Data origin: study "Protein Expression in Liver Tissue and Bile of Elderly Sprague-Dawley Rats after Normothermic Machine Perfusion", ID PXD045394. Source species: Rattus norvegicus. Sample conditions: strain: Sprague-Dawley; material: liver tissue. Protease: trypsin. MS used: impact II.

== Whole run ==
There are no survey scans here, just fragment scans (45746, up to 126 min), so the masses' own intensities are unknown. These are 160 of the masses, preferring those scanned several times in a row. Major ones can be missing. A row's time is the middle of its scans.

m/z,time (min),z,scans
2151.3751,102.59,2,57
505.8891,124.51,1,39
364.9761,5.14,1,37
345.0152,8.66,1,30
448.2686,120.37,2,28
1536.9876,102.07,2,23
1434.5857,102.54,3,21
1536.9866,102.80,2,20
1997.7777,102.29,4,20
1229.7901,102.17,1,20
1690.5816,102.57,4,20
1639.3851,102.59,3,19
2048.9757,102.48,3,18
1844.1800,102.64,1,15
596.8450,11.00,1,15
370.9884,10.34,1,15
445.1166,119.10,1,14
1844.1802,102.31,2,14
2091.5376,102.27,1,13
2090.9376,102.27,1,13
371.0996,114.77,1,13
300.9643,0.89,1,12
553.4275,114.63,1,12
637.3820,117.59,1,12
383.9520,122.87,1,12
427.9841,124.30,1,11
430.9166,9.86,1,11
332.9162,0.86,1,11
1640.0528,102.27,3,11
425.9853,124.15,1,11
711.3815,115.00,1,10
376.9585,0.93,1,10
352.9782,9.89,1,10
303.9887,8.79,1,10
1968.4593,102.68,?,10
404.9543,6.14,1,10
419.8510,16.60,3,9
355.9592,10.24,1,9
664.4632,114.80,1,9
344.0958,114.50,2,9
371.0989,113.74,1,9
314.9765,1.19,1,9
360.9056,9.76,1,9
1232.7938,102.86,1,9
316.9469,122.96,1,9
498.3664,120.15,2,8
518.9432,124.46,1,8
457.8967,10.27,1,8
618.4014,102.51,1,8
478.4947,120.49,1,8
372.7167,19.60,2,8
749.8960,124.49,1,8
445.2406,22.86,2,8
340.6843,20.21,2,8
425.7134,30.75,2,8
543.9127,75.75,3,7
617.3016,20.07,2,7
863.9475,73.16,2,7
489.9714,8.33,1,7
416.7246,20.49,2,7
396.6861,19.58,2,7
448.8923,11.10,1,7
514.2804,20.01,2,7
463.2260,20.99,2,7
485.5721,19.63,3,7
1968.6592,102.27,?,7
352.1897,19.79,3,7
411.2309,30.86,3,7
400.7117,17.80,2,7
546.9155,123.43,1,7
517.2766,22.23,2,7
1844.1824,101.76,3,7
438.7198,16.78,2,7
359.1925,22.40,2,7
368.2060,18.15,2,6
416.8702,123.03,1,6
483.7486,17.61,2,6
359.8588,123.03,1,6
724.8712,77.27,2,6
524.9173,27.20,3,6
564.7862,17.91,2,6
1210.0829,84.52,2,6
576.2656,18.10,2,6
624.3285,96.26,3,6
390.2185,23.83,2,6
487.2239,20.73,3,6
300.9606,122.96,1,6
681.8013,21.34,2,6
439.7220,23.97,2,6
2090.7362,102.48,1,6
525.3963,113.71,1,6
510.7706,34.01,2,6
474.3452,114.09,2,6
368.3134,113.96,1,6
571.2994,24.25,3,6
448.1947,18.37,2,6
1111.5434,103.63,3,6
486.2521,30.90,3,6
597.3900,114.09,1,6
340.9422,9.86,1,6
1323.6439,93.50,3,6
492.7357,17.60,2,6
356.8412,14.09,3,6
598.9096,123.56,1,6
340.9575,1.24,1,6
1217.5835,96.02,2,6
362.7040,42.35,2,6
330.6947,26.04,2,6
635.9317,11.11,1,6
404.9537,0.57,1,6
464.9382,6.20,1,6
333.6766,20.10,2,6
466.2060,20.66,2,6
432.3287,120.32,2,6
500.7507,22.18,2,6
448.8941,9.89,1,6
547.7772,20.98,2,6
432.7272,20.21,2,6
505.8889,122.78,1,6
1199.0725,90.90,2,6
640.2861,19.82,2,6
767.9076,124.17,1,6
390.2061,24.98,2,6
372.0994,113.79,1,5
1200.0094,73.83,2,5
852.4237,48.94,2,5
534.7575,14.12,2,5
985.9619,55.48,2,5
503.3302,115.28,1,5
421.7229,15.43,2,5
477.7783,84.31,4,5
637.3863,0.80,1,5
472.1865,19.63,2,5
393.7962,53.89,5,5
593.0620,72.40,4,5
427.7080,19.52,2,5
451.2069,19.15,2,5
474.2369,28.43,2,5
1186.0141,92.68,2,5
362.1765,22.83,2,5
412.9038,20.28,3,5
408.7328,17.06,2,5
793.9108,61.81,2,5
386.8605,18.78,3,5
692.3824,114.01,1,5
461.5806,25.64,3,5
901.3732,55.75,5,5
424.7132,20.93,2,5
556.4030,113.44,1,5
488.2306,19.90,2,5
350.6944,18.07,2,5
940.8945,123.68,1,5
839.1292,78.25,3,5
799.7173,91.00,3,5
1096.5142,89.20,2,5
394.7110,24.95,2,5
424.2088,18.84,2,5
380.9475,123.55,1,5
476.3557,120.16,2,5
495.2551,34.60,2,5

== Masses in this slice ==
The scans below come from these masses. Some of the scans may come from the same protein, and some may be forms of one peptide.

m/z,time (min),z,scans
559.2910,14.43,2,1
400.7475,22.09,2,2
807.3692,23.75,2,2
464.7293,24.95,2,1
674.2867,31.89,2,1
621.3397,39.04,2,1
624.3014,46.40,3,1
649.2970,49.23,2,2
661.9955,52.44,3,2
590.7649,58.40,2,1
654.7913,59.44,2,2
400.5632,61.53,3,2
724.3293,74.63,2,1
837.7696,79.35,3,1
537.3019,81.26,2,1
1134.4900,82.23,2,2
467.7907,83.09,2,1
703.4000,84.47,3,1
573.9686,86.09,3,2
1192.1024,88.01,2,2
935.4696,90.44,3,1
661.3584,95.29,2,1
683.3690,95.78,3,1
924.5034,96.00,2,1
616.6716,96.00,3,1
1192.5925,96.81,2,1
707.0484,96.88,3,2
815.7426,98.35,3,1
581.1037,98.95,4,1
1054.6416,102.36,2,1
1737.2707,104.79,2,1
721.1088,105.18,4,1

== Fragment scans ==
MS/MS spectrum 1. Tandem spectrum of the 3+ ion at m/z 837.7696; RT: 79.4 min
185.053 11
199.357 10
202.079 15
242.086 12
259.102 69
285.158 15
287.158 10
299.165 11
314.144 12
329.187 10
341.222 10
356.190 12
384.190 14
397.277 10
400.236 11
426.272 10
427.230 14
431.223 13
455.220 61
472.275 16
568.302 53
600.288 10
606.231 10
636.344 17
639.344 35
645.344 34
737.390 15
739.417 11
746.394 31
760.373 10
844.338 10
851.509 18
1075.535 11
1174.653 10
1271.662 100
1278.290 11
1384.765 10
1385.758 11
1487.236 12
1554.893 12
Assignments: y(5) at 645.344, y(6) at 746.394, y(7)^2 at 431.223, y(11) at 1271.662, y(11)^2 at 636.344, y(12) at 1384.765, y(14) at 1554.893, b(2) at 202.079, b(3) at 259.102, y(3)-NH3 at 400.236, b(2)-NH3 at 185.053, internal-IAVL at 397.277, internal-PSGAAA at 455.220, y(12) isotope at 1385.758
Candidate sequences: {"NSGMPSGAAAIAVLPVTLDTPMNRK": "90%"}
From: Dihydropteridine reductase (Qdpr, P11348)

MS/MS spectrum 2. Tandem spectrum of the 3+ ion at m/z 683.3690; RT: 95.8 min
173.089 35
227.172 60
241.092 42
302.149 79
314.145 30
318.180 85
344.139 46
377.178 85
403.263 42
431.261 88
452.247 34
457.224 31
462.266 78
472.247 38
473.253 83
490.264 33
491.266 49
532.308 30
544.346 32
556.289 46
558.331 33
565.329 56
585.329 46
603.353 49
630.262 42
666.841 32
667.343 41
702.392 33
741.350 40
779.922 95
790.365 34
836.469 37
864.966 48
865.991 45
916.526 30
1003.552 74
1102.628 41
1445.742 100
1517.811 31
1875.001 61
Assignments: y(4) at 452.247, y(5) at 565.329, y(6) at 702.392, y(8) at 916.526, y(9) at 1003.552, y(10) at 1102.628, y(12)^2 at 666.841, y(13) at 1445.742, y(14)^2 at 779.922, y(15)^2 at 836.469, y(16)^2 at 864.966, b(2) at 173.089, b(4) at 377.178, b(5) at 490.264, b(6) at 603.353, b(3)-H2O at 302.149, b(5)-H2O at 472.247, b(6)-H2O at 585.329, a(5) at 462.266, internal-FGL at 318.180, internal-FGLI at 431.261, internal-ILDD at 457.224, y(12)^2 isotope at 667.343
Candidate sequences: {"ATFGLILDDVSLTHLTFGK": "99%"}
From: Prohibitin 1 (Phb1, P67779)

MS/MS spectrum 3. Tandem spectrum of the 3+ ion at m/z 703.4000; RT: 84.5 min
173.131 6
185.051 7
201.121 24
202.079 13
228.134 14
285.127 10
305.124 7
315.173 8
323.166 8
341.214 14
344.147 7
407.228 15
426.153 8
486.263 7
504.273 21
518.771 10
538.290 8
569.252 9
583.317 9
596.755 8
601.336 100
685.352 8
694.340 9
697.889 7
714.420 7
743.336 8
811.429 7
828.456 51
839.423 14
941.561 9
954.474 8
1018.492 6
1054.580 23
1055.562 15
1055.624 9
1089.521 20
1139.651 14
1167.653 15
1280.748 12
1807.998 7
Assignments: y(3) at 407.228, y(4) at 504.273, y(5) at 601.336, y(6) at 714.420, y(7) at 828.456, y(8) at 941.561, b(3) at 344.147, b(10) at 1054.580, b(11) at 1167.653, b(12) at 1280.748, b(13)^2 at 697.889, y(7)-NH3 at 811.429, a(2) at 201.121, internal-IN at 228.134
Candidate sequences: {"DLDIKPITTGIINLPPPYK": "90%"}
From: Cytochrome P450 2C23 (Cyp2c23, P24470)

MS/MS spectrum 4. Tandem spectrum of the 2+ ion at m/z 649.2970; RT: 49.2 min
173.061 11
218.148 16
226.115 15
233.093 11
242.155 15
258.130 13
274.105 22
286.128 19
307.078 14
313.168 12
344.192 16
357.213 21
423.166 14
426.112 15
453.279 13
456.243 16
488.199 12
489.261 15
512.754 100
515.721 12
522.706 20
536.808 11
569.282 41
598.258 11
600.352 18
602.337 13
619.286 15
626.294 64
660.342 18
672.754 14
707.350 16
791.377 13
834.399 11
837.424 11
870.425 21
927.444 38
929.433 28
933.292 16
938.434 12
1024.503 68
Assignments: y(2) at 218.148, y(5) at 569.282, y(6) at 626.294, y(8) at 870.425, y(9) at 927.444, y(10) at 1024.503, y(10)^2 at 512.754, b(3) at 274.105
Candidate sequences: {"DGTPGMIGYGMAK": "99%"}
From: Dihydropteridine reductase (Qdpr, P11348)

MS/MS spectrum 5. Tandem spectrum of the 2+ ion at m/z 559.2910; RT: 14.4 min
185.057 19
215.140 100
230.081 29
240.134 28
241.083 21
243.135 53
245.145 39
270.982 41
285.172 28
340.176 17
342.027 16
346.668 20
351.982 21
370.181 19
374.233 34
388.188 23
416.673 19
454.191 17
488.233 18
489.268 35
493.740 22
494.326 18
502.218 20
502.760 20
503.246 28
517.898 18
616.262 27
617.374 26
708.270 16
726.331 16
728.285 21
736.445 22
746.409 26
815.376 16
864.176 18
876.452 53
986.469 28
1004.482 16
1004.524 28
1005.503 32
Assignments: y(3) at 374.233, y(4) at 489.268, y(6) at 746.409, y(8) at 1004.482, b(2) at 243.135, y(8)-H2O at 986.469, y(8)-H2O^2 at 493.740, b(6)-H2O at 726.331, a(2) at 215.140, internal-EEKD at 502.218
Candidate sequences: {"IEEEKDNLK": "98%"}
From: Cytochrome P450 2C23 (Cyp2c23, P24470)

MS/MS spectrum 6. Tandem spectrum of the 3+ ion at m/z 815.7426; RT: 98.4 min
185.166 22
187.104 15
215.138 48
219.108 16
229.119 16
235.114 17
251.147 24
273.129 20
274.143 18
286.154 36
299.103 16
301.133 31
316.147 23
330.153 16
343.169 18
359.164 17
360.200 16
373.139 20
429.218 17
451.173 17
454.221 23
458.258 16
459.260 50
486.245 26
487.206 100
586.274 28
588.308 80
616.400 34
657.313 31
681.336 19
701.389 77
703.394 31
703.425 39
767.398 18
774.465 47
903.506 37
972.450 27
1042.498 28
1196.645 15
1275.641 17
Assignments: y(6) at 616.400, y(7) at 703.425, y(8) at 774.465, y(9) at 903.506, y(12) at 1275.641, b(2) at 301.133, b(3) at 487.206, b(4) at 586.274, b(5) at 657.313, b(8) at 972.450, a(2) at 273.129, internal-SID at 316.147
Candidate sequences: {"NWWVASIDVVENEEASASVIVK": "90%"}
From: Dihydropteridine reductase (Qdpr, P11348)

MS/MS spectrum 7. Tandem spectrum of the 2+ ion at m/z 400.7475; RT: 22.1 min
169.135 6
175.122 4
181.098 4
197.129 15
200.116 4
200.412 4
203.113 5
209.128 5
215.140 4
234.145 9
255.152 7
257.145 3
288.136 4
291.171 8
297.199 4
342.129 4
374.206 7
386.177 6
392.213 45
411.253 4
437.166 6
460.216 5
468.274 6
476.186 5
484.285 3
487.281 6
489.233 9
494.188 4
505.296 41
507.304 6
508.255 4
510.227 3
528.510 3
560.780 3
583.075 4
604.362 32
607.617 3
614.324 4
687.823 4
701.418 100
Assignments: y(2) at 234.145, y(3) at 291.171, y(4) at 392.213, y(5) at 505.296, y(6) at 604.362, y(7) at 701.418, b(2) at 197.129, y(4)-H2O at 374.206, y(5)-H2O at 487.281, a(2) at 169.135, internal-IT at 215.140
Candidate sequences: {"VPVITGSK": "99%"}
From: Prohibitin 1 (Phb1, P67779)

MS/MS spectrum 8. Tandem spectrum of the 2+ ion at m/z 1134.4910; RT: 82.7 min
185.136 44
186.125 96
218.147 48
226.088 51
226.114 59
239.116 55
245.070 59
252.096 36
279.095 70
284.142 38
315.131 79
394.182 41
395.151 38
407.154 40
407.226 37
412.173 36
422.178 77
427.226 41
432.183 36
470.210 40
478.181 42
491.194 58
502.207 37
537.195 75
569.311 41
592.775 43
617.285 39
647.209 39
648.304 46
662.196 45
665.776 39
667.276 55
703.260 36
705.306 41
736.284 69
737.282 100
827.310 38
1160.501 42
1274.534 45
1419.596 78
Assignments: y(2) at 218.147, y(13) at 1419.596, b(4) at 537.195, b(6) at 736.284, internal-YDQ at 407.154, internal-QQAV at 427.226
Candidate sequences: {"(-17.03)-QFYDQALQQAVMDDDANNAK": "90%"}
From: CD81 antigen (Cd81, Q62745)

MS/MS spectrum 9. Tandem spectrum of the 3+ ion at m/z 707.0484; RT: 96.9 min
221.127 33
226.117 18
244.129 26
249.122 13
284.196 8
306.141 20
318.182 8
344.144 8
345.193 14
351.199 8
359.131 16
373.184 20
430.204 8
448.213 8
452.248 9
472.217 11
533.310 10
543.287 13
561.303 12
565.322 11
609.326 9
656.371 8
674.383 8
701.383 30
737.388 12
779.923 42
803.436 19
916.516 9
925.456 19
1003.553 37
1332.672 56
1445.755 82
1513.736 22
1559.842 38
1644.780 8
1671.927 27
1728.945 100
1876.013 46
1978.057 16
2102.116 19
Compared with scan 2, this peptide measures about 71.04 Da heavier. Shared peaks include that scan's y(4), y(8), y(9), y(13) and y(14)^2. Moved by the same mass: scan 2's b(2) to 244.129 (b(3) here), b(4) to 448.213 (b(5) here), b(5) to 561.303 (b(6) here), b(6) to 674.383 (b(7) here).
Assignments: y(3) at 351.199, y(4) at 452.248, y(7) at 803.436, y(8) at 916.516, y(9) at 1003.553, y(11)^2 at 609.326, y(12) at 1332.672, y(13) at 1445.755, y(14)^2 at 779.923, y(15) at 1671.927, y(16) at 1728.945, y(17) at 1876.013, b(3) at 244.129, b(5) at 448.213, b(6) at 561.303, b(7) at 674.383, b(3)-H2O at 226.117, b(4)-H2O at 373.184, b(5)-H2O at 430.204, b(6)-H2O at 543.287, b(7)-H2O at 656.371, internal-TF-CO at 221.127, internal-TF at 249.122, internal-GLI at 284.196, internal-TFG at 306.141, internal-LDD at 344.144
Candidate sequences: {"AATFGLILDDVSLTHLTFGK": "99%"}
From: Prohibitin 1 (Phb1, P67779)

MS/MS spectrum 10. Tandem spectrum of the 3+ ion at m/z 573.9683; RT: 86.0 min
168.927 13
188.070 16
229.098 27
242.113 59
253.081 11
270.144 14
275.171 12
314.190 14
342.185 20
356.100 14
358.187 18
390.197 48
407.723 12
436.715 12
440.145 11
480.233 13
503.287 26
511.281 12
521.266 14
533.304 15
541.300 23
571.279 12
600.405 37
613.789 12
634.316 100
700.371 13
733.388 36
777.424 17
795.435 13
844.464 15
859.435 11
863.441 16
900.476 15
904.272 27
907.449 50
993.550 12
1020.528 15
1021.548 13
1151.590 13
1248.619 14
Assignments: y(2) at 275.171, y(3) at 390.197, y(4) at 503.287, y(5) at 634.316, y(6) at 733.388, y(8) at 907.449, y(9) at 1020.528, y(10) at 1151.590, y(11) at 1248.619, b(7) at 700.371, b(9) at 900.476, y(6)-H2O^2 at 358.187, b(3)-H2O at 242.113, b(8)-H2O at 795.435, internal-PM at 229.098, internal-LPM at 342.185
Candidate sequences: {"GTTVLPMLSSVMLDQK": "99%"}
From: Cytochrome P450 2C23 (Cyp2c23, P24470)

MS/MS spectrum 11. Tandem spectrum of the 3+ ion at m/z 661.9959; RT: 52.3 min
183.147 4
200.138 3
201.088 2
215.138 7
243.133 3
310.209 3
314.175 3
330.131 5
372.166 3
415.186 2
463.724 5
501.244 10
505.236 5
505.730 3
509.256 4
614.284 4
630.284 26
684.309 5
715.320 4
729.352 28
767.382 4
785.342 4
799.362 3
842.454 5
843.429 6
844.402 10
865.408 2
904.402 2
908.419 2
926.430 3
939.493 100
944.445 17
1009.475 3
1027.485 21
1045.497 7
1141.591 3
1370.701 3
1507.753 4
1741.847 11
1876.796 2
Assignments: y(3) at 501.244, y(4) at 630.284, y(5) at 729.352, y(6) at 842.454, y(7) at 939.493, y(9) at 1141.591, y(11) at 1370.701, y(12) at 1507.753, y(14) at 1741.847, b(2) at 243.133, b(3) at 314.175, b(5) at 614.284, b(8) at 944.445, b(9) at 1045.497, b(8)-H2O at 926.430, b(8)-H2O^2 at 463.724, b(9)-H2O at 1027.485, a(2) at 215.138, internal-EA at 201.088, internal-AYH at 372.166
Candidate sequences: {"LEAYHTQTTPLVEYYR": "99%"}
From: Adenylate kinase 2, mitochondrial (Ak2, P29410)

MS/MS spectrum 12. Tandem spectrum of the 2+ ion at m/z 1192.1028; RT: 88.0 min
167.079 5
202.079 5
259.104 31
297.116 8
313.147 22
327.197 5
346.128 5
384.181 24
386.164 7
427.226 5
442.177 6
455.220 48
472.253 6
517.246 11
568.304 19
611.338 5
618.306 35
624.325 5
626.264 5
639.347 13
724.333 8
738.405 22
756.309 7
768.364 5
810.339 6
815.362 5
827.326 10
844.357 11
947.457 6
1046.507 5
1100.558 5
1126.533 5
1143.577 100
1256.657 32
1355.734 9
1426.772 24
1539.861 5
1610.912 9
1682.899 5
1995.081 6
Compared with scan 1, the neutral mass is about 128.10 Da lighter. Shared peaks include scan 1's b(2) and b(3). Moved by the same mass: scan 1's y(5) to 517.246 (y(4) here), y(6) to 618.306 (y(5) here), y(11) to 1143.577 (y(10) here), y(12) to 1256.657 (y(11) here), y(14) to 1426.772 (y(13) here).
Assignments: y(4) at 517.246, y(5) at 618.306, y(8) at 947.457, y(10) at 1143.577, y(11) at 1256.657, y(12) at 1355.734, y(13) at 1426.772, y(14) at 1539.861, y(15) at 1610.912, b(2) at 202.079, b(3) at 259.104, b(10) at 844.357, b(9)-NH3 at 756.309, b(10)-NH3 at 827.326, internal-PSGA at 313.147, internal-PSGAAA at 455.220
Candidate sequences: {"NSGMPSGAAAIAVLPVTLDTPMNR": "90%"}
From: Dihydropteridine reductase (Qdpr, P11348)

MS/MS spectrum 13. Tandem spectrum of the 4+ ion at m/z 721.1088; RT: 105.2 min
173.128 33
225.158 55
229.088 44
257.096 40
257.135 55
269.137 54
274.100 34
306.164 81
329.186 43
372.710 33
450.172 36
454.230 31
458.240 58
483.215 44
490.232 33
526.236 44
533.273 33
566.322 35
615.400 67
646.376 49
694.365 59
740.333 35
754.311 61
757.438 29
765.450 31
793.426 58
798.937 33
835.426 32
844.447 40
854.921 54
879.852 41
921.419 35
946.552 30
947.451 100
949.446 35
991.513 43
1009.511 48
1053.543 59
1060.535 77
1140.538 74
Assignments: y(2) at 306.164, y(4) at 566.322, y(5) at 694.365, y(6) at 793.426, y(8) at 1009.511, y(9) at 1140.538, y(14)^2 at 854.921, b(10) at 947.451, b(11) at 1060.535, y(8)-H2O at 991.513
Candidate sequences: {"LGGDLASFGELLGLNHFMDTVQLFMR": "90%"}
From: Arylacetamide deacetylase (Esterase) (Aadac, A0A9K3Y8C2)

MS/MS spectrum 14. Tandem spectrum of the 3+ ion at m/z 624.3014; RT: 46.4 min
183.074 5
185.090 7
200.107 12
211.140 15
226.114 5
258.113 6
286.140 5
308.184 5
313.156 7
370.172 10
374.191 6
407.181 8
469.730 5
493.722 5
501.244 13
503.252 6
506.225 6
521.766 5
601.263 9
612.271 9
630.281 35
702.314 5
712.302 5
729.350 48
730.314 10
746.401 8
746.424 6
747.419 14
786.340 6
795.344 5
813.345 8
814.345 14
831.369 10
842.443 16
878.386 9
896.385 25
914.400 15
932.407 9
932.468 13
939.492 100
Relative to scan 11, this peptide measures about 113.08 Da lighter. Recurring here: that scan's y(3), y(4), y(5), y(6) and y(7). Shifted by that mass: scan 11's b(8) to 831.369 (b(7) here), b(9) to 932.407 (b(8) here).
Assignments: y(3) at 501.244, y(4) at 630.281, y(5) at 729.350, y(6) at 842.443, y(7) at 939.492, y(12)^3 at 503.252, b(6) at 730.314, b(7) at 831.369, b(8) at 932.407, y(4)-H2O at 612.271, b(2)-H2O at 183.074, b(6)-H2O at 712.302, b(7)-H2O at 813.345, b(7)-NH3 at 814.345, b(7)-H2O^2 at 407.181, b(8)-H2O at 914.400, b(9)-H2O^2 at 506.225, a(6) at 702.314
Candidate sequences: {"EAYHTQTTPLVEYYR": "99%"}
From: Adenylate kinase 2, mitochondrial (Ak2, P29410)

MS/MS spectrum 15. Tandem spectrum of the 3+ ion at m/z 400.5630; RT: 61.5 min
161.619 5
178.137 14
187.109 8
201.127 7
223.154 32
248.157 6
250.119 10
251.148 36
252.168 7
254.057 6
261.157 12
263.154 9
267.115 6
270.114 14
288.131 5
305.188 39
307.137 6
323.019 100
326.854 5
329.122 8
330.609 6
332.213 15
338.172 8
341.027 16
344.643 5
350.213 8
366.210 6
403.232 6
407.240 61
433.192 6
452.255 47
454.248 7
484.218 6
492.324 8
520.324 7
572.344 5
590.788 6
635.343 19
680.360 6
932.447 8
Assignments: y(3) at 305.188, y(4) at 452.255, y(6) at 680.360, b(2) at 251.148, b(3) at 350.213, b(4) at 407.240, b(5) at 520.324, b(6) at 635.343, y(2)-NH3 at 187.109, b(3)-H2O at 332.213, a(2) at 223.154, internal-IF at 261.157
Candidate sequences: {"HLVGIDIFTGK": "99%"}
From: Eukaryotic translation initiation factor 5A-1 (Eif5a, Q3T1J1)

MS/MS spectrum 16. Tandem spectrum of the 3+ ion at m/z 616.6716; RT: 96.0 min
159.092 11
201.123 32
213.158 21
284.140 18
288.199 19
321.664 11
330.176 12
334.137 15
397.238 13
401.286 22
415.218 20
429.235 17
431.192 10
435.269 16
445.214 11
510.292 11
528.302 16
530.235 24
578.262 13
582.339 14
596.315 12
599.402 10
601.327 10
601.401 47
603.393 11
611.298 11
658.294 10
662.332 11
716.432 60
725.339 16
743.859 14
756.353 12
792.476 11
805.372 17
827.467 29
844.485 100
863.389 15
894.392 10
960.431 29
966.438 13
Assignments: y(2) at 288.199, y(3) at 401.286, y(5) at 601.401, y(6) at 716.432, y(7) at 844.485, b(4) at 415.218, b(5) at 528.302, y(7)-NH3 at 827.467, b(5)-H2O at 510.292, a(2) at 201.123, internal-VI at 213.158, internal-SVIE at 429.235
Candidate sequences: {"LDSVIEFSIQDSLLIR": "90%"}
From: Adenylate kinase 2, mitochondrial (Ak2, P29410)

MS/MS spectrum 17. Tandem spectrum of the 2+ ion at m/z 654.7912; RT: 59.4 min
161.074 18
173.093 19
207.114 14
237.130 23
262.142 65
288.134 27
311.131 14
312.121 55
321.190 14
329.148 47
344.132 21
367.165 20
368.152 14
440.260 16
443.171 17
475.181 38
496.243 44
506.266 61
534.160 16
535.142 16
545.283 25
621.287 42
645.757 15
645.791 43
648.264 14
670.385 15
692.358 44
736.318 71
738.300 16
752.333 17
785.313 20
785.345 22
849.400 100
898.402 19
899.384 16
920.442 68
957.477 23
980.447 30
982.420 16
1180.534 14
Assignments: y(2) at 262.142, y(4) at 506.266, y(5) at 621.287, y(6) at 736.318, y(7) at 849.400, y(8) at 980.447, y(10) at 1180.534, b(3) at 329.148, b(3)-H2O at 311.131, b(3)-NH3 at 312.121, b(7)-H2O at 785.313, b(8)-H2O at 898.402, b(8)-NH3 at 899.384, prec-H2O^2 at 645.791
Candidate sequences: {"QAEMLDDLMDK": "99%"}
From: Adenylate kinase 2, mitochondrial (Ak2, P29410)

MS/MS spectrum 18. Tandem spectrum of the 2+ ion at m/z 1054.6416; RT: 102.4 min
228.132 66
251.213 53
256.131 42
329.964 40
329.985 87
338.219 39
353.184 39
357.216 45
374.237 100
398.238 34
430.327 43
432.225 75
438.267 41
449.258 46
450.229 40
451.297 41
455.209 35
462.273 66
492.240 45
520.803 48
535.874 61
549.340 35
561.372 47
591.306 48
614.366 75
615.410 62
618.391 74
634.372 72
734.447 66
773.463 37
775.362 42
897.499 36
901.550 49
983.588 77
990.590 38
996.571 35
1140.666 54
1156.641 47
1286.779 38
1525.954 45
Assignments: y(3) at 374.237, b(5) at 462.273, b(8) at 773.463, b(10) at 983.588, y(3)-NH3 at 357.216
Candidate sequences: {"LPPGPTPLPIIGNLLQLNLK": "60%", "other": "40%"}
From: Cytochrome P450 2C23 (Cyp2c23, P24470), if the peptide is right

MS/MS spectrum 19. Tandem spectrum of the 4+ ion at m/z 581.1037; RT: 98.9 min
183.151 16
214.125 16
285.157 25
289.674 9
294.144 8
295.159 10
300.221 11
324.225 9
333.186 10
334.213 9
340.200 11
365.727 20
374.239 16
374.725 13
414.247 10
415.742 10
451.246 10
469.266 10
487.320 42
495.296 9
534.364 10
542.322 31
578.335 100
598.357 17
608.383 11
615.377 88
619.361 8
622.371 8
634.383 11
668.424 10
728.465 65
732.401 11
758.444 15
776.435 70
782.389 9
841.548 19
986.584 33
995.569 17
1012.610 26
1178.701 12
Assignments: y(3) at 374.239, y(4) at 487.320, y(5) at 615.377, y(6) at 728.465, y(7) at 841.548, y(9) at 1012.610, y(12)^2 at 668.424, b(6) at 578.335, b(6)^2 at 289.674, b(8) at 776.435, b(10) at 986.584, b(11)^2 at 542.322, y(5)-NH3 at 598.357, y(9)-NH3 at 995.569, b(8)-H2O at 758.444, b(12)-H2O at 1178.701, internal-IGN at 285.157, internal-LPI at 324.225, internal-PLPII at 534.364
Candidate sequences: {"GRLPPGPTPLPIIGNLLQLNLK": "90%"}
From: Cytochrome P450 2C23 (Cyp2c23, P24470)

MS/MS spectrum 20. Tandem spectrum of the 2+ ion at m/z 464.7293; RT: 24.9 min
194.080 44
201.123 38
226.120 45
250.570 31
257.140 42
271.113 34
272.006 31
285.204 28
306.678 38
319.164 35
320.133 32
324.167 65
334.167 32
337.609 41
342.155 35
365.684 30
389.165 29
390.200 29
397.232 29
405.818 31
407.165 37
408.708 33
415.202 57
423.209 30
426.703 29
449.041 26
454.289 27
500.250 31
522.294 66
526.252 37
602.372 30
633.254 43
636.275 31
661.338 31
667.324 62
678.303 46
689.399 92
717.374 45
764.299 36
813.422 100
Assignments: none
Candidate sequences: no peptide assigned

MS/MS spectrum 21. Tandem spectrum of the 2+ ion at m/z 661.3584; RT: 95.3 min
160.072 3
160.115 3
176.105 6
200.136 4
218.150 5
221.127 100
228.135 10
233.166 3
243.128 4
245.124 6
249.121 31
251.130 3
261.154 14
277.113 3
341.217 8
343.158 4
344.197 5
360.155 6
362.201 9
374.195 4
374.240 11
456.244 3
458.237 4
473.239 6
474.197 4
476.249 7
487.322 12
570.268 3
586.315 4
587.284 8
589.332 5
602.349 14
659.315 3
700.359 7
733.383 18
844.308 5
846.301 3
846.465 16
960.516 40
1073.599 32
Assignments: y(2) at 261.154, y(3) at 374.240, y(4) at 487.322, y(5) at 602.349, y(6) at 733.383, y(7) at 846.465, y(8) at 960.516, y(9) at 1073.599, b(2) at 249.121, b(3) at 362.201, b(4) at 476.249, b(5) at 589.332, b(3)-H2O at 344.197, b(4)-H2O at 458.237, a(2) at 221.127, internal-LN at 228.135, internal-LNL at 341.217, internal-LMD at 360.155, internal-DLLN at 456.244, internal-LMDL at 473.239, internal-NLMD at 474.197
Candidate sequences: {"TFLNLMDLLNK": "99%"}
From: Cytochrome P450 2C23 (Cyp2c23, P24470)

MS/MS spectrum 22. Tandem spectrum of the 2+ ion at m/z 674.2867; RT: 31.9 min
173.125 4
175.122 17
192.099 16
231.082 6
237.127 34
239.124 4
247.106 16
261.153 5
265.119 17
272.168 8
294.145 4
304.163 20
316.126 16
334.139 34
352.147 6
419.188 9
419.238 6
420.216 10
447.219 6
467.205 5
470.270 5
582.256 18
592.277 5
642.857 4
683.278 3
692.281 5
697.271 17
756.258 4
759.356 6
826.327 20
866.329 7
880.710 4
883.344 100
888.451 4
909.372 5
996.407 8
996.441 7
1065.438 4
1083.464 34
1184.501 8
Assignments: y(1) at 175.122, y(2) at 304.163, y(3) at 419.188, y(4) at 582.256, y(5) at 697.271, y(6) at 826.327, y(7) at 883.344, y(8) at 996.441, y(9) at 1083.464, y(10) at 1184.501, b(2) at 265.119, b(3) at 352.147, y(7)-NH3 at 866.329, y(9)-H2O at 1065.438, b(2)-H2O at 247.106, b(3)-H2O at 334.139, b(4)-H2O at 447.219, a(2) at 237.127
Candidate sequences: {"YTSIGEDYDER": "99%"}
From: Prohibitin 1 (Phb1, P67779)

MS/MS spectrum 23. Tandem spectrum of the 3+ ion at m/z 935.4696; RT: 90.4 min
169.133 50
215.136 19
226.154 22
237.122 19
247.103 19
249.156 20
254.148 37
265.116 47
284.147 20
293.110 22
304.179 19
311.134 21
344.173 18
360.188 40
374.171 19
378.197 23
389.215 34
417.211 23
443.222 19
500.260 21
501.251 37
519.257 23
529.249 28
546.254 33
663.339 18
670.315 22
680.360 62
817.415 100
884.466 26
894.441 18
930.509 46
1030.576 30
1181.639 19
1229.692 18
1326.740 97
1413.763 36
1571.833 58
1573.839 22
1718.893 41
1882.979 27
Assignments: y(6) at 680.360, y(7) at 817.415, y(8) at 930.509, y(11) at 1229.692, y(12) at 1326.740, y(13) at 1413.763, y(15) at 1571.833, y(16) at 1718.893, b(2) at 293.110, b(5) at 546.254, y(6)-NH3 at 663.339, a(2) at 265.116, internal-TL at 215.136, internal-GPV at 254.148, internal-PVY at 360.188, internal-YGPV at 417.211
Candidate sequences: {"EYGPVYTLYFGTSPTVVLHGYDVVK": "90%"}
From: Cytochrome P450 2C23 (Cyp2c23, P24470)

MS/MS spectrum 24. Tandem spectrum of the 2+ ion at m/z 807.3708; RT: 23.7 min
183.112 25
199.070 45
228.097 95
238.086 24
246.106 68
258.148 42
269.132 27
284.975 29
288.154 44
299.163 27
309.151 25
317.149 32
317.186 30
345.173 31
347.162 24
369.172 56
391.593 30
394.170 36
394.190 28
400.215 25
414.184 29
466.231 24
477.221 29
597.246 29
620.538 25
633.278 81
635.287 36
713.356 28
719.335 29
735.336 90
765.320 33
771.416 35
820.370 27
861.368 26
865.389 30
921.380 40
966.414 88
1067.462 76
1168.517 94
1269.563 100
Assignments: y(7) at 633.278, y(9) at 865.389, y(10) at 966.414, y(11) at 1067.462, y(12) at 1168.517, y(13) at 1269.563, y(13)^2 at 635.287, b(3) at 246.106, b(4) at 345.173, y(2)-H2O at 258.148, y(15)-H2O^2 at 719.335, b(3)-H2O at 228.097, internal-SVT at 288.154
Candidate sequences: {"SASVTTTTMTGGGGEEK": "90%"}
From: Aminoacyl tRNA synthetase complex-interacting multifunctional protein 1 (Aimp1, Q4G079)

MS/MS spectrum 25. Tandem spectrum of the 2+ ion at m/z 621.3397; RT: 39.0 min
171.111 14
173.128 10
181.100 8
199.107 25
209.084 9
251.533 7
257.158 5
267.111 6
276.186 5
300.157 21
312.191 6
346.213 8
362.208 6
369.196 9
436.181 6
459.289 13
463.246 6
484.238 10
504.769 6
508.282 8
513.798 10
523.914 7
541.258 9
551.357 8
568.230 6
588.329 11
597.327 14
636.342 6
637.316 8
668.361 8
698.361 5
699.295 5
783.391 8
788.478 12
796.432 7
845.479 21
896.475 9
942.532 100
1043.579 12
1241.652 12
Assignments: y(3) at 346.213, y(4) at 459.289, y(5) at 588.329, y(8) at 845.479, y(9) at 942.532, y(10) at 1043.579, b(2) at 199.107, b(3) at 300.157, b(6) at 541.258, b(8) at 783.391, b(9) at 896.475, y(9)-NH3^2 at 463.246, b(2)-H2O at 181.100, b(7)-H2O at 636.342, a(2) at 171.111, internal-PGSLE at 484.238, internal-PGSLEL at 597.327
Candidate sequences: {"TPTPGSLELAQK": "99%"}
From: Arylacetamide deacetylase (Esterase) (Aadac, A0A9K3Y8C2)

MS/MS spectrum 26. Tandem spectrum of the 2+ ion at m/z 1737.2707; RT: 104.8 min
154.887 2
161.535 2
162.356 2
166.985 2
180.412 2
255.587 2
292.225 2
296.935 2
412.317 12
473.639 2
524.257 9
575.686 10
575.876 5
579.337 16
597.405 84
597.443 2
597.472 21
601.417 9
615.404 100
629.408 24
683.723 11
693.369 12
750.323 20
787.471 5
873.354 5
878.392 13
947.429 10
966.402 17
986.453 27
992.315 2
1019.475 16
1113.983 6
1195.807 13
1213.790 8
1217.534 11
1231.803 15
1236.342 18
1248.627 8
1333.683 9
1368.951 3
Assignments: y(7) at 873.354, y(8) at 986.453, b(8) at 878.392, b(12) at 1248.627, b(9)-H2O at 947.429
Candidate sequences: {"SNLFEDATSALVTGQSYENMVTEIMSMGYER": "60%", "other": "40%"}
From: UV excision repair protein RAD23 homolog B (Rad23b, Q4KMA2), if the peptide is right

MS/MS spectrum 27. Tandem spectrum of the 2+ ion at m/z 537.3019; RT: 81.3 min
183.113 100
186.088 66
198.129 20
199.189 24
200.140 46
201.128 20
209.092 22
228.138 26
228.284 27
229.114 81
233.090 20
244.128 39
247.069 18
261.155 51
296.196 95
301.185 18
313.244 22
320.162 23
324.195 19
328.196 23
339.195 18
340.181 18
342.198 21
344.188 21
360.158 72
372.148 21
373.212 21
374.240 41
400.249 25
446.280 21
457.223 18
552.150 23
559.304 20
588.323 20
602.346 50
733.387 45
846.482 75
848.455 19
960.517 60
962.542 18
Against scan 21, the neutral mass is about 248.11 Da lighter. Recurring here: that scan's y(2), y(3), y(5), y(6), y(7) and y(8). Shifted by that mass: scan 21's b(4) to 228.138 (b(2) here).
Assignments: y(2) at 261.155, y(3) at 374.240, y(5) at 602.346, y(6) at 733.387, y(7) at 846.482, y(8) at 960.517, b(2) at 228.138, y(2)-NH3 at 244.128, b(3)-NH3 at 324.195, a(2) at 200.140, internal-LMD at 360.158
Candidate sequences: {"LNLMDLLNK": "99%"}
From: Cytochrome P450 2C23 (Cyp2c23, P24470)

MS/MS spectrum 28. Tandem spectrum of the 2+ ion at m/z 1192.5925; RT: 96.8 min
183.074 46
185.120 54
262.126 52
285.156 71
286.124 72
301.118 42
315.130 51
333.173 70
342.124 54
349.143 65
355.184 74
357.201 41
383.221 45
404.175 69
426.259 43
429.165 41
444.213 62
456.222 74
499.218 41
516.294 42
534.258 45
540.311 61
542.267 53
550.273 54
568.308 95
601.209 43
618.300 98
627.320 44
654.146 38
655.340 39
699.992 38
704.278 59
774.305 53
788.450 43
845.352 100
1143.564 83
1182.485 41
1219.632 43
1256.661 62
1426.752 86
Against scan 12, this peptide measures about 0.98 Da heavier. The peaks in common include scan 12's y(5), y(10), y(11) and y(13). Shifted by that mass: scan 12's b(10) to 845.352.
Assignments: y(5) at 618.300, y(10) at 1143.564, y(11) at 1256.661, y(13) at 1426.752, b(9) at 774.305, b(10) at 845.352
Candidate sequences: {"N(+0.98)SGMPSGAAAIAVLPVTLDTPMNR": "70%", "other": "30%"}
From: Dihydropteridine reductase (Qdpr, P11348), if the peptide is right

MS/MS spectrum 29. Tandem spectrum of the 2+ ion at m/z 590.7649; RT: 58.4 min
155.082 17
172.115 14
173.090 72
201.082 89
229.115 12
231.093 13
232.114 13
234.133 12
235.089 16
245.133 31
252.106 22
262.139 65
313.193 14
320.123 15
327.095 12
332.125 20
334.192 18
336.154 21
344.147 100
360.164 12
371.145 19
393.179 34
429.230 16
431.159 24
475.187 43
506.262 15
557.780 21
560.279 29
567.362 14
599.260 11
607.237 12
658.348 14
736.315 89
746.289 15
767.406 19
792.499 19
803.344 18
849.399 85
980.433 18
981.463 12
Relative to scan 17, the neutral mass is about 128.05 Da lighter. Shared peaks include scan 17's y(2), y(4), y(6), y(7) and y(8).
Assignments: y(2) at 262.139, y(3) at 393.179, y(4) at 506.262, y(6) at 736.315, y(7) at 849.399, y(8) at 980.433, b(3) at 332.125, a(2) at 173.090, internal-MLDD at 475.187
Candidate sequences: {"AEMLDDLMDK": "99%"}
From: Adenylate kinase 2, mitochondrial (Ak2, P29410)

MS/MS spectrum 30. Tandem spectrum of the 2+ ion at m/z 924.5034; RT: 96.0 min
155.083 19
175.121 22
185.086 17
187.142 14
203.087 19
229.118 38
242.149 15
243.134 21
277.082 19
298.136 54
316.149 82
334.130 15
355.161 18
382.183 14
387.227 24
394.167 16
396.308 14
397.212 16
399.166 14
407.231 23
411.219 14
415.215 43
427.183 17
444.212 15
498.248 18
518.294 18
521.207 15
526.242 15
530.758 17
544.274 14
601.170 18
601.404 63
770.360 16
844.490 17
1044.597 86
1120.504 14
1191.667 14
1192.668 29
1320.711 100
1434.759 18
Same neutral mass as scan 16, at another charge and at about the same time. The peaks in common include scan 16's b(4), y(5) and y(7).
Assignments: y(1) at 175.121, y(5) at 601.404, y(7) at 844.490, y(9) at 1044.597, y(10) at 1191.667, y(11) at 1320.711, b(2) at 229.118, b(3) at 316.149, b(4) at 415.215, b(3)-H2O at 298.136, b(4)-H2O at 397.212, internal-IQ at 242.149, internal-IE at 243.134
Candidate sequences: {"LDSVIEFSIQDSLLIR": "99%"}
From: Adenylate kinase 2, mitochondrial (Ak2, P29410)

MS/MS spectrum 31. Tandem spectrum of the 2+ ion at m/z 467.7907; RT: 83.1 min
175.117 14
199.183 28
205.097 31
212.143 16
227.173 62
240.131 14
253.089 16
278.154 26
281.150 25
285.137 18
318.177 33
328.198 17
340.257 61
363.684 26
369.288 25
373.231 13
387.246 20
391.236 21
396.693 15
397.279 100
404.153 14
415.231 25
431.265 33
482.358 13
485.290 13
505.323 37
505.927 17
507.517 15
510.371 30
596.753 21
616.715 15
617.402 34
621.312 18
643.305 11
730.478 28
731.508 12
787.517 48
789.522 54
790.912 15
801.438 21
Assignments: y(2) at 278.154, y(3) at 391.236, y(5) at 617.402, y(6) at 730.478, y(7) at 787.517, b(2) at 205.097, b(3) at 318.177, b(4) at 431.265, internal-LLL at 340.257, internal-GLLL at 397.279
Candidate sequences: {"FGLLLLMK": "99%"}
From: Cytochrome P450 2C23 (Cyp2c23, P24470)

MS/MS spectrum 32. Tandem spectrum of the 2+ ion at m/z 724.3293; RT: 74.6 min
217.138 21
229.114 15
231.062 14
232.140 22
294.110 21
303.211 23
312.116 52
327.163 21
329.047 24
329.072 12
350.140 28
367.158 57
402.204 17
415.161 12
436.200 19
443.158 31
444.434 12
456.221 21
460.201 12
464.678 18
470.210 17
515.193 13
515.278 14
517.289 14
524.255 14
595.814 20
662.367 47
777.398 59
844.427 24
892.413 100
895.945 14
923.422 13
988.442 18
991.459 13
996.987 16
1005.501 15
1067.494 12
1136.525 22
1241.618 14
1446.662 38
Assignments: y(2) at 303.211, y(5) at 662.367, y(6) at 777.398, y(7) at 892.413, y(8) at 1005.501, y(9) at 1136.525, b(3) at 312.116, b(4) at 443.158, b(3)-H2O at 294.110, a(4) at 415.161
Candidate sequences: {"(-17.03)-QAEMLDDLMDKR": "99%"}
From: Adenylate kinase 2, mitochondrial (Ak2, P29410)

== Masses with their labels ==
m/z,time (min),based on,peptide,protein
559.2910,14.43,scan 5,IEEEKDNLK,Cyp2c23
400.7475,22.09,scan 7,VPVITGSK,Phb1
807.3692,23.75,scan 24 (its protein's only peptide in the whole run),SASVTTTTMTGGGGEEK,Aimp1 (rests on one peptide)
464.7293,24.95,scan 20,unassigned,-
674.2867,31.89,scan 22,YTSIGEDYDER,Phb1
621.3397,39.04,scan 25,TPTPGSLELAQK,Aadac
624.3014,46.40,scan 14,EAYHTQTTPLVEYYR,Ak2
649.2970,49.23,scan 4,DGTPGMIGYGMAK,Qdpr
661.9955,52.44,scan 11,LEAYHTQTTPLVEYYR,Ak2
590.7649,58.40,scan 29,AEMLDDLMDK,Ak2
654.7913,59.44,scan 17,QAEMLDDLMDK,Ak2
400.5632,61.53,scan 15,HLVGIDIFTGK,Eif5a
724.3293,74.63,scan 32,(-17.03)-QAEMLDDLMDKR,Ak2
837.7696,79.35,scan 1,NSGMPSGAAAIAVLPVTLDTPMNRK,Qdpr
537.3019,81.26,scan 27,LNLMDLLNK,Cyp2c23
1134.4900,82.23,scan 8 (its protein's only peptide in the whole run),(-17.03)-QFYDQALQQAVMDDDANNAK,Cd81 (rests on one peptide)
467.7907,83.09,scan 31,FGLLLLMK,Cyp2c23
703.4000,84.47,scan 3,DLDIKPITTGIINLPPPYK,Cyp2c23
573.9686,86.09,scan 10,GTTVLPMLSSVMLDQK,Cyp2c23
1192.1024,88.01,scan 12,NSGMPSGAAAIAVLPVTLDTPMNR,Qdpr
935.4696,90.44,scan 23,EYGPVYTLYFGTSPTVVLHGYDVVK,Cyp2c23
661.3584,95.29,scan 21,TFLNLMDLLNK,Cyp2c23
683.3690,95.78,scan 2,ATFGLILDDVSLTHLTFGK,Phb1
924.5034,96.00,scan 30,LDSVIEFSIQDSLLIR,Ak2
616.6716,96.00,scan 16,LDSVIEFSIQDSLLIR,Ak2
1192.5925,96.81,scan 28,N(+0.98)SGMPSGAAAIAVLPVTLDTPMNR (uncertain),"Qdpr, if the peptide is right"
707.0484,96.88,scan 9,AATFGLILDDVSLTHLTFGK,Phb1
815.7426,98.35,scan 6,NWWVASIDVVENEEASASVIVK,Qdpr
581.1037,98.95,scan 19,GRLPPGPTPLPIIGNLLQLNLK,Cyp2c23
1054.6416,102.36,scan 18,LPPGPTPLPIIGNLLQLNLK (uncertain),"Cyp2c23, if the peptide is right"
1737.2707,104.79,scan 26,SNLFEDATSALVTGQSYENMVTEIMSMGYER (uncertain),"Rad23b, if the peptide is right"
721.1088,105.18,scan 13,LGGDLASFGELLGLNHFMDTVQLFMR,Aadac

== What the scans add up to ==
- Scans 1, 4, 6 and 12: 4 peptides of Dihydropteridine reductase (Qdpr, P11348). These scans cover residues 31-52, 139-151 and 165-189 of its 241 residues. Scan 28 may belong here too.
- Scans 2, 7, 9 and 22: 4 peptides of Prohibitin 1 (Phb1, P67779). These scans cover residues 76-83, 107-117 and 158-177 of its 272 residues.
- Scans 3, 5, 10, 19, 21, 23, 27 and 31: 8 peptides of Cytochrome P450 2C23 (Cyp2c23, P24470). These scans cover residues 31-52, 64-88, 197-207, 275-283, 312-319, 388-403 and 470-488 of its 494 residues. Scan 18 may belong here too.
- Scans 11, 14, 16, 17, 29, 30 and 32: 6 peptides of Adenylate kinase 2, mitochondrial (Ak2, P29410). These scans cover residues 107-118, 122-137 and 187-202 of its 239 residues.
- Scans 13 and 25: 2 peptides of Arylacetamide deacetylase (Esterase) (Aadac, A0A9K3Y8C2). These scans cover residues 41-66 and 298-309 of its 398 residues.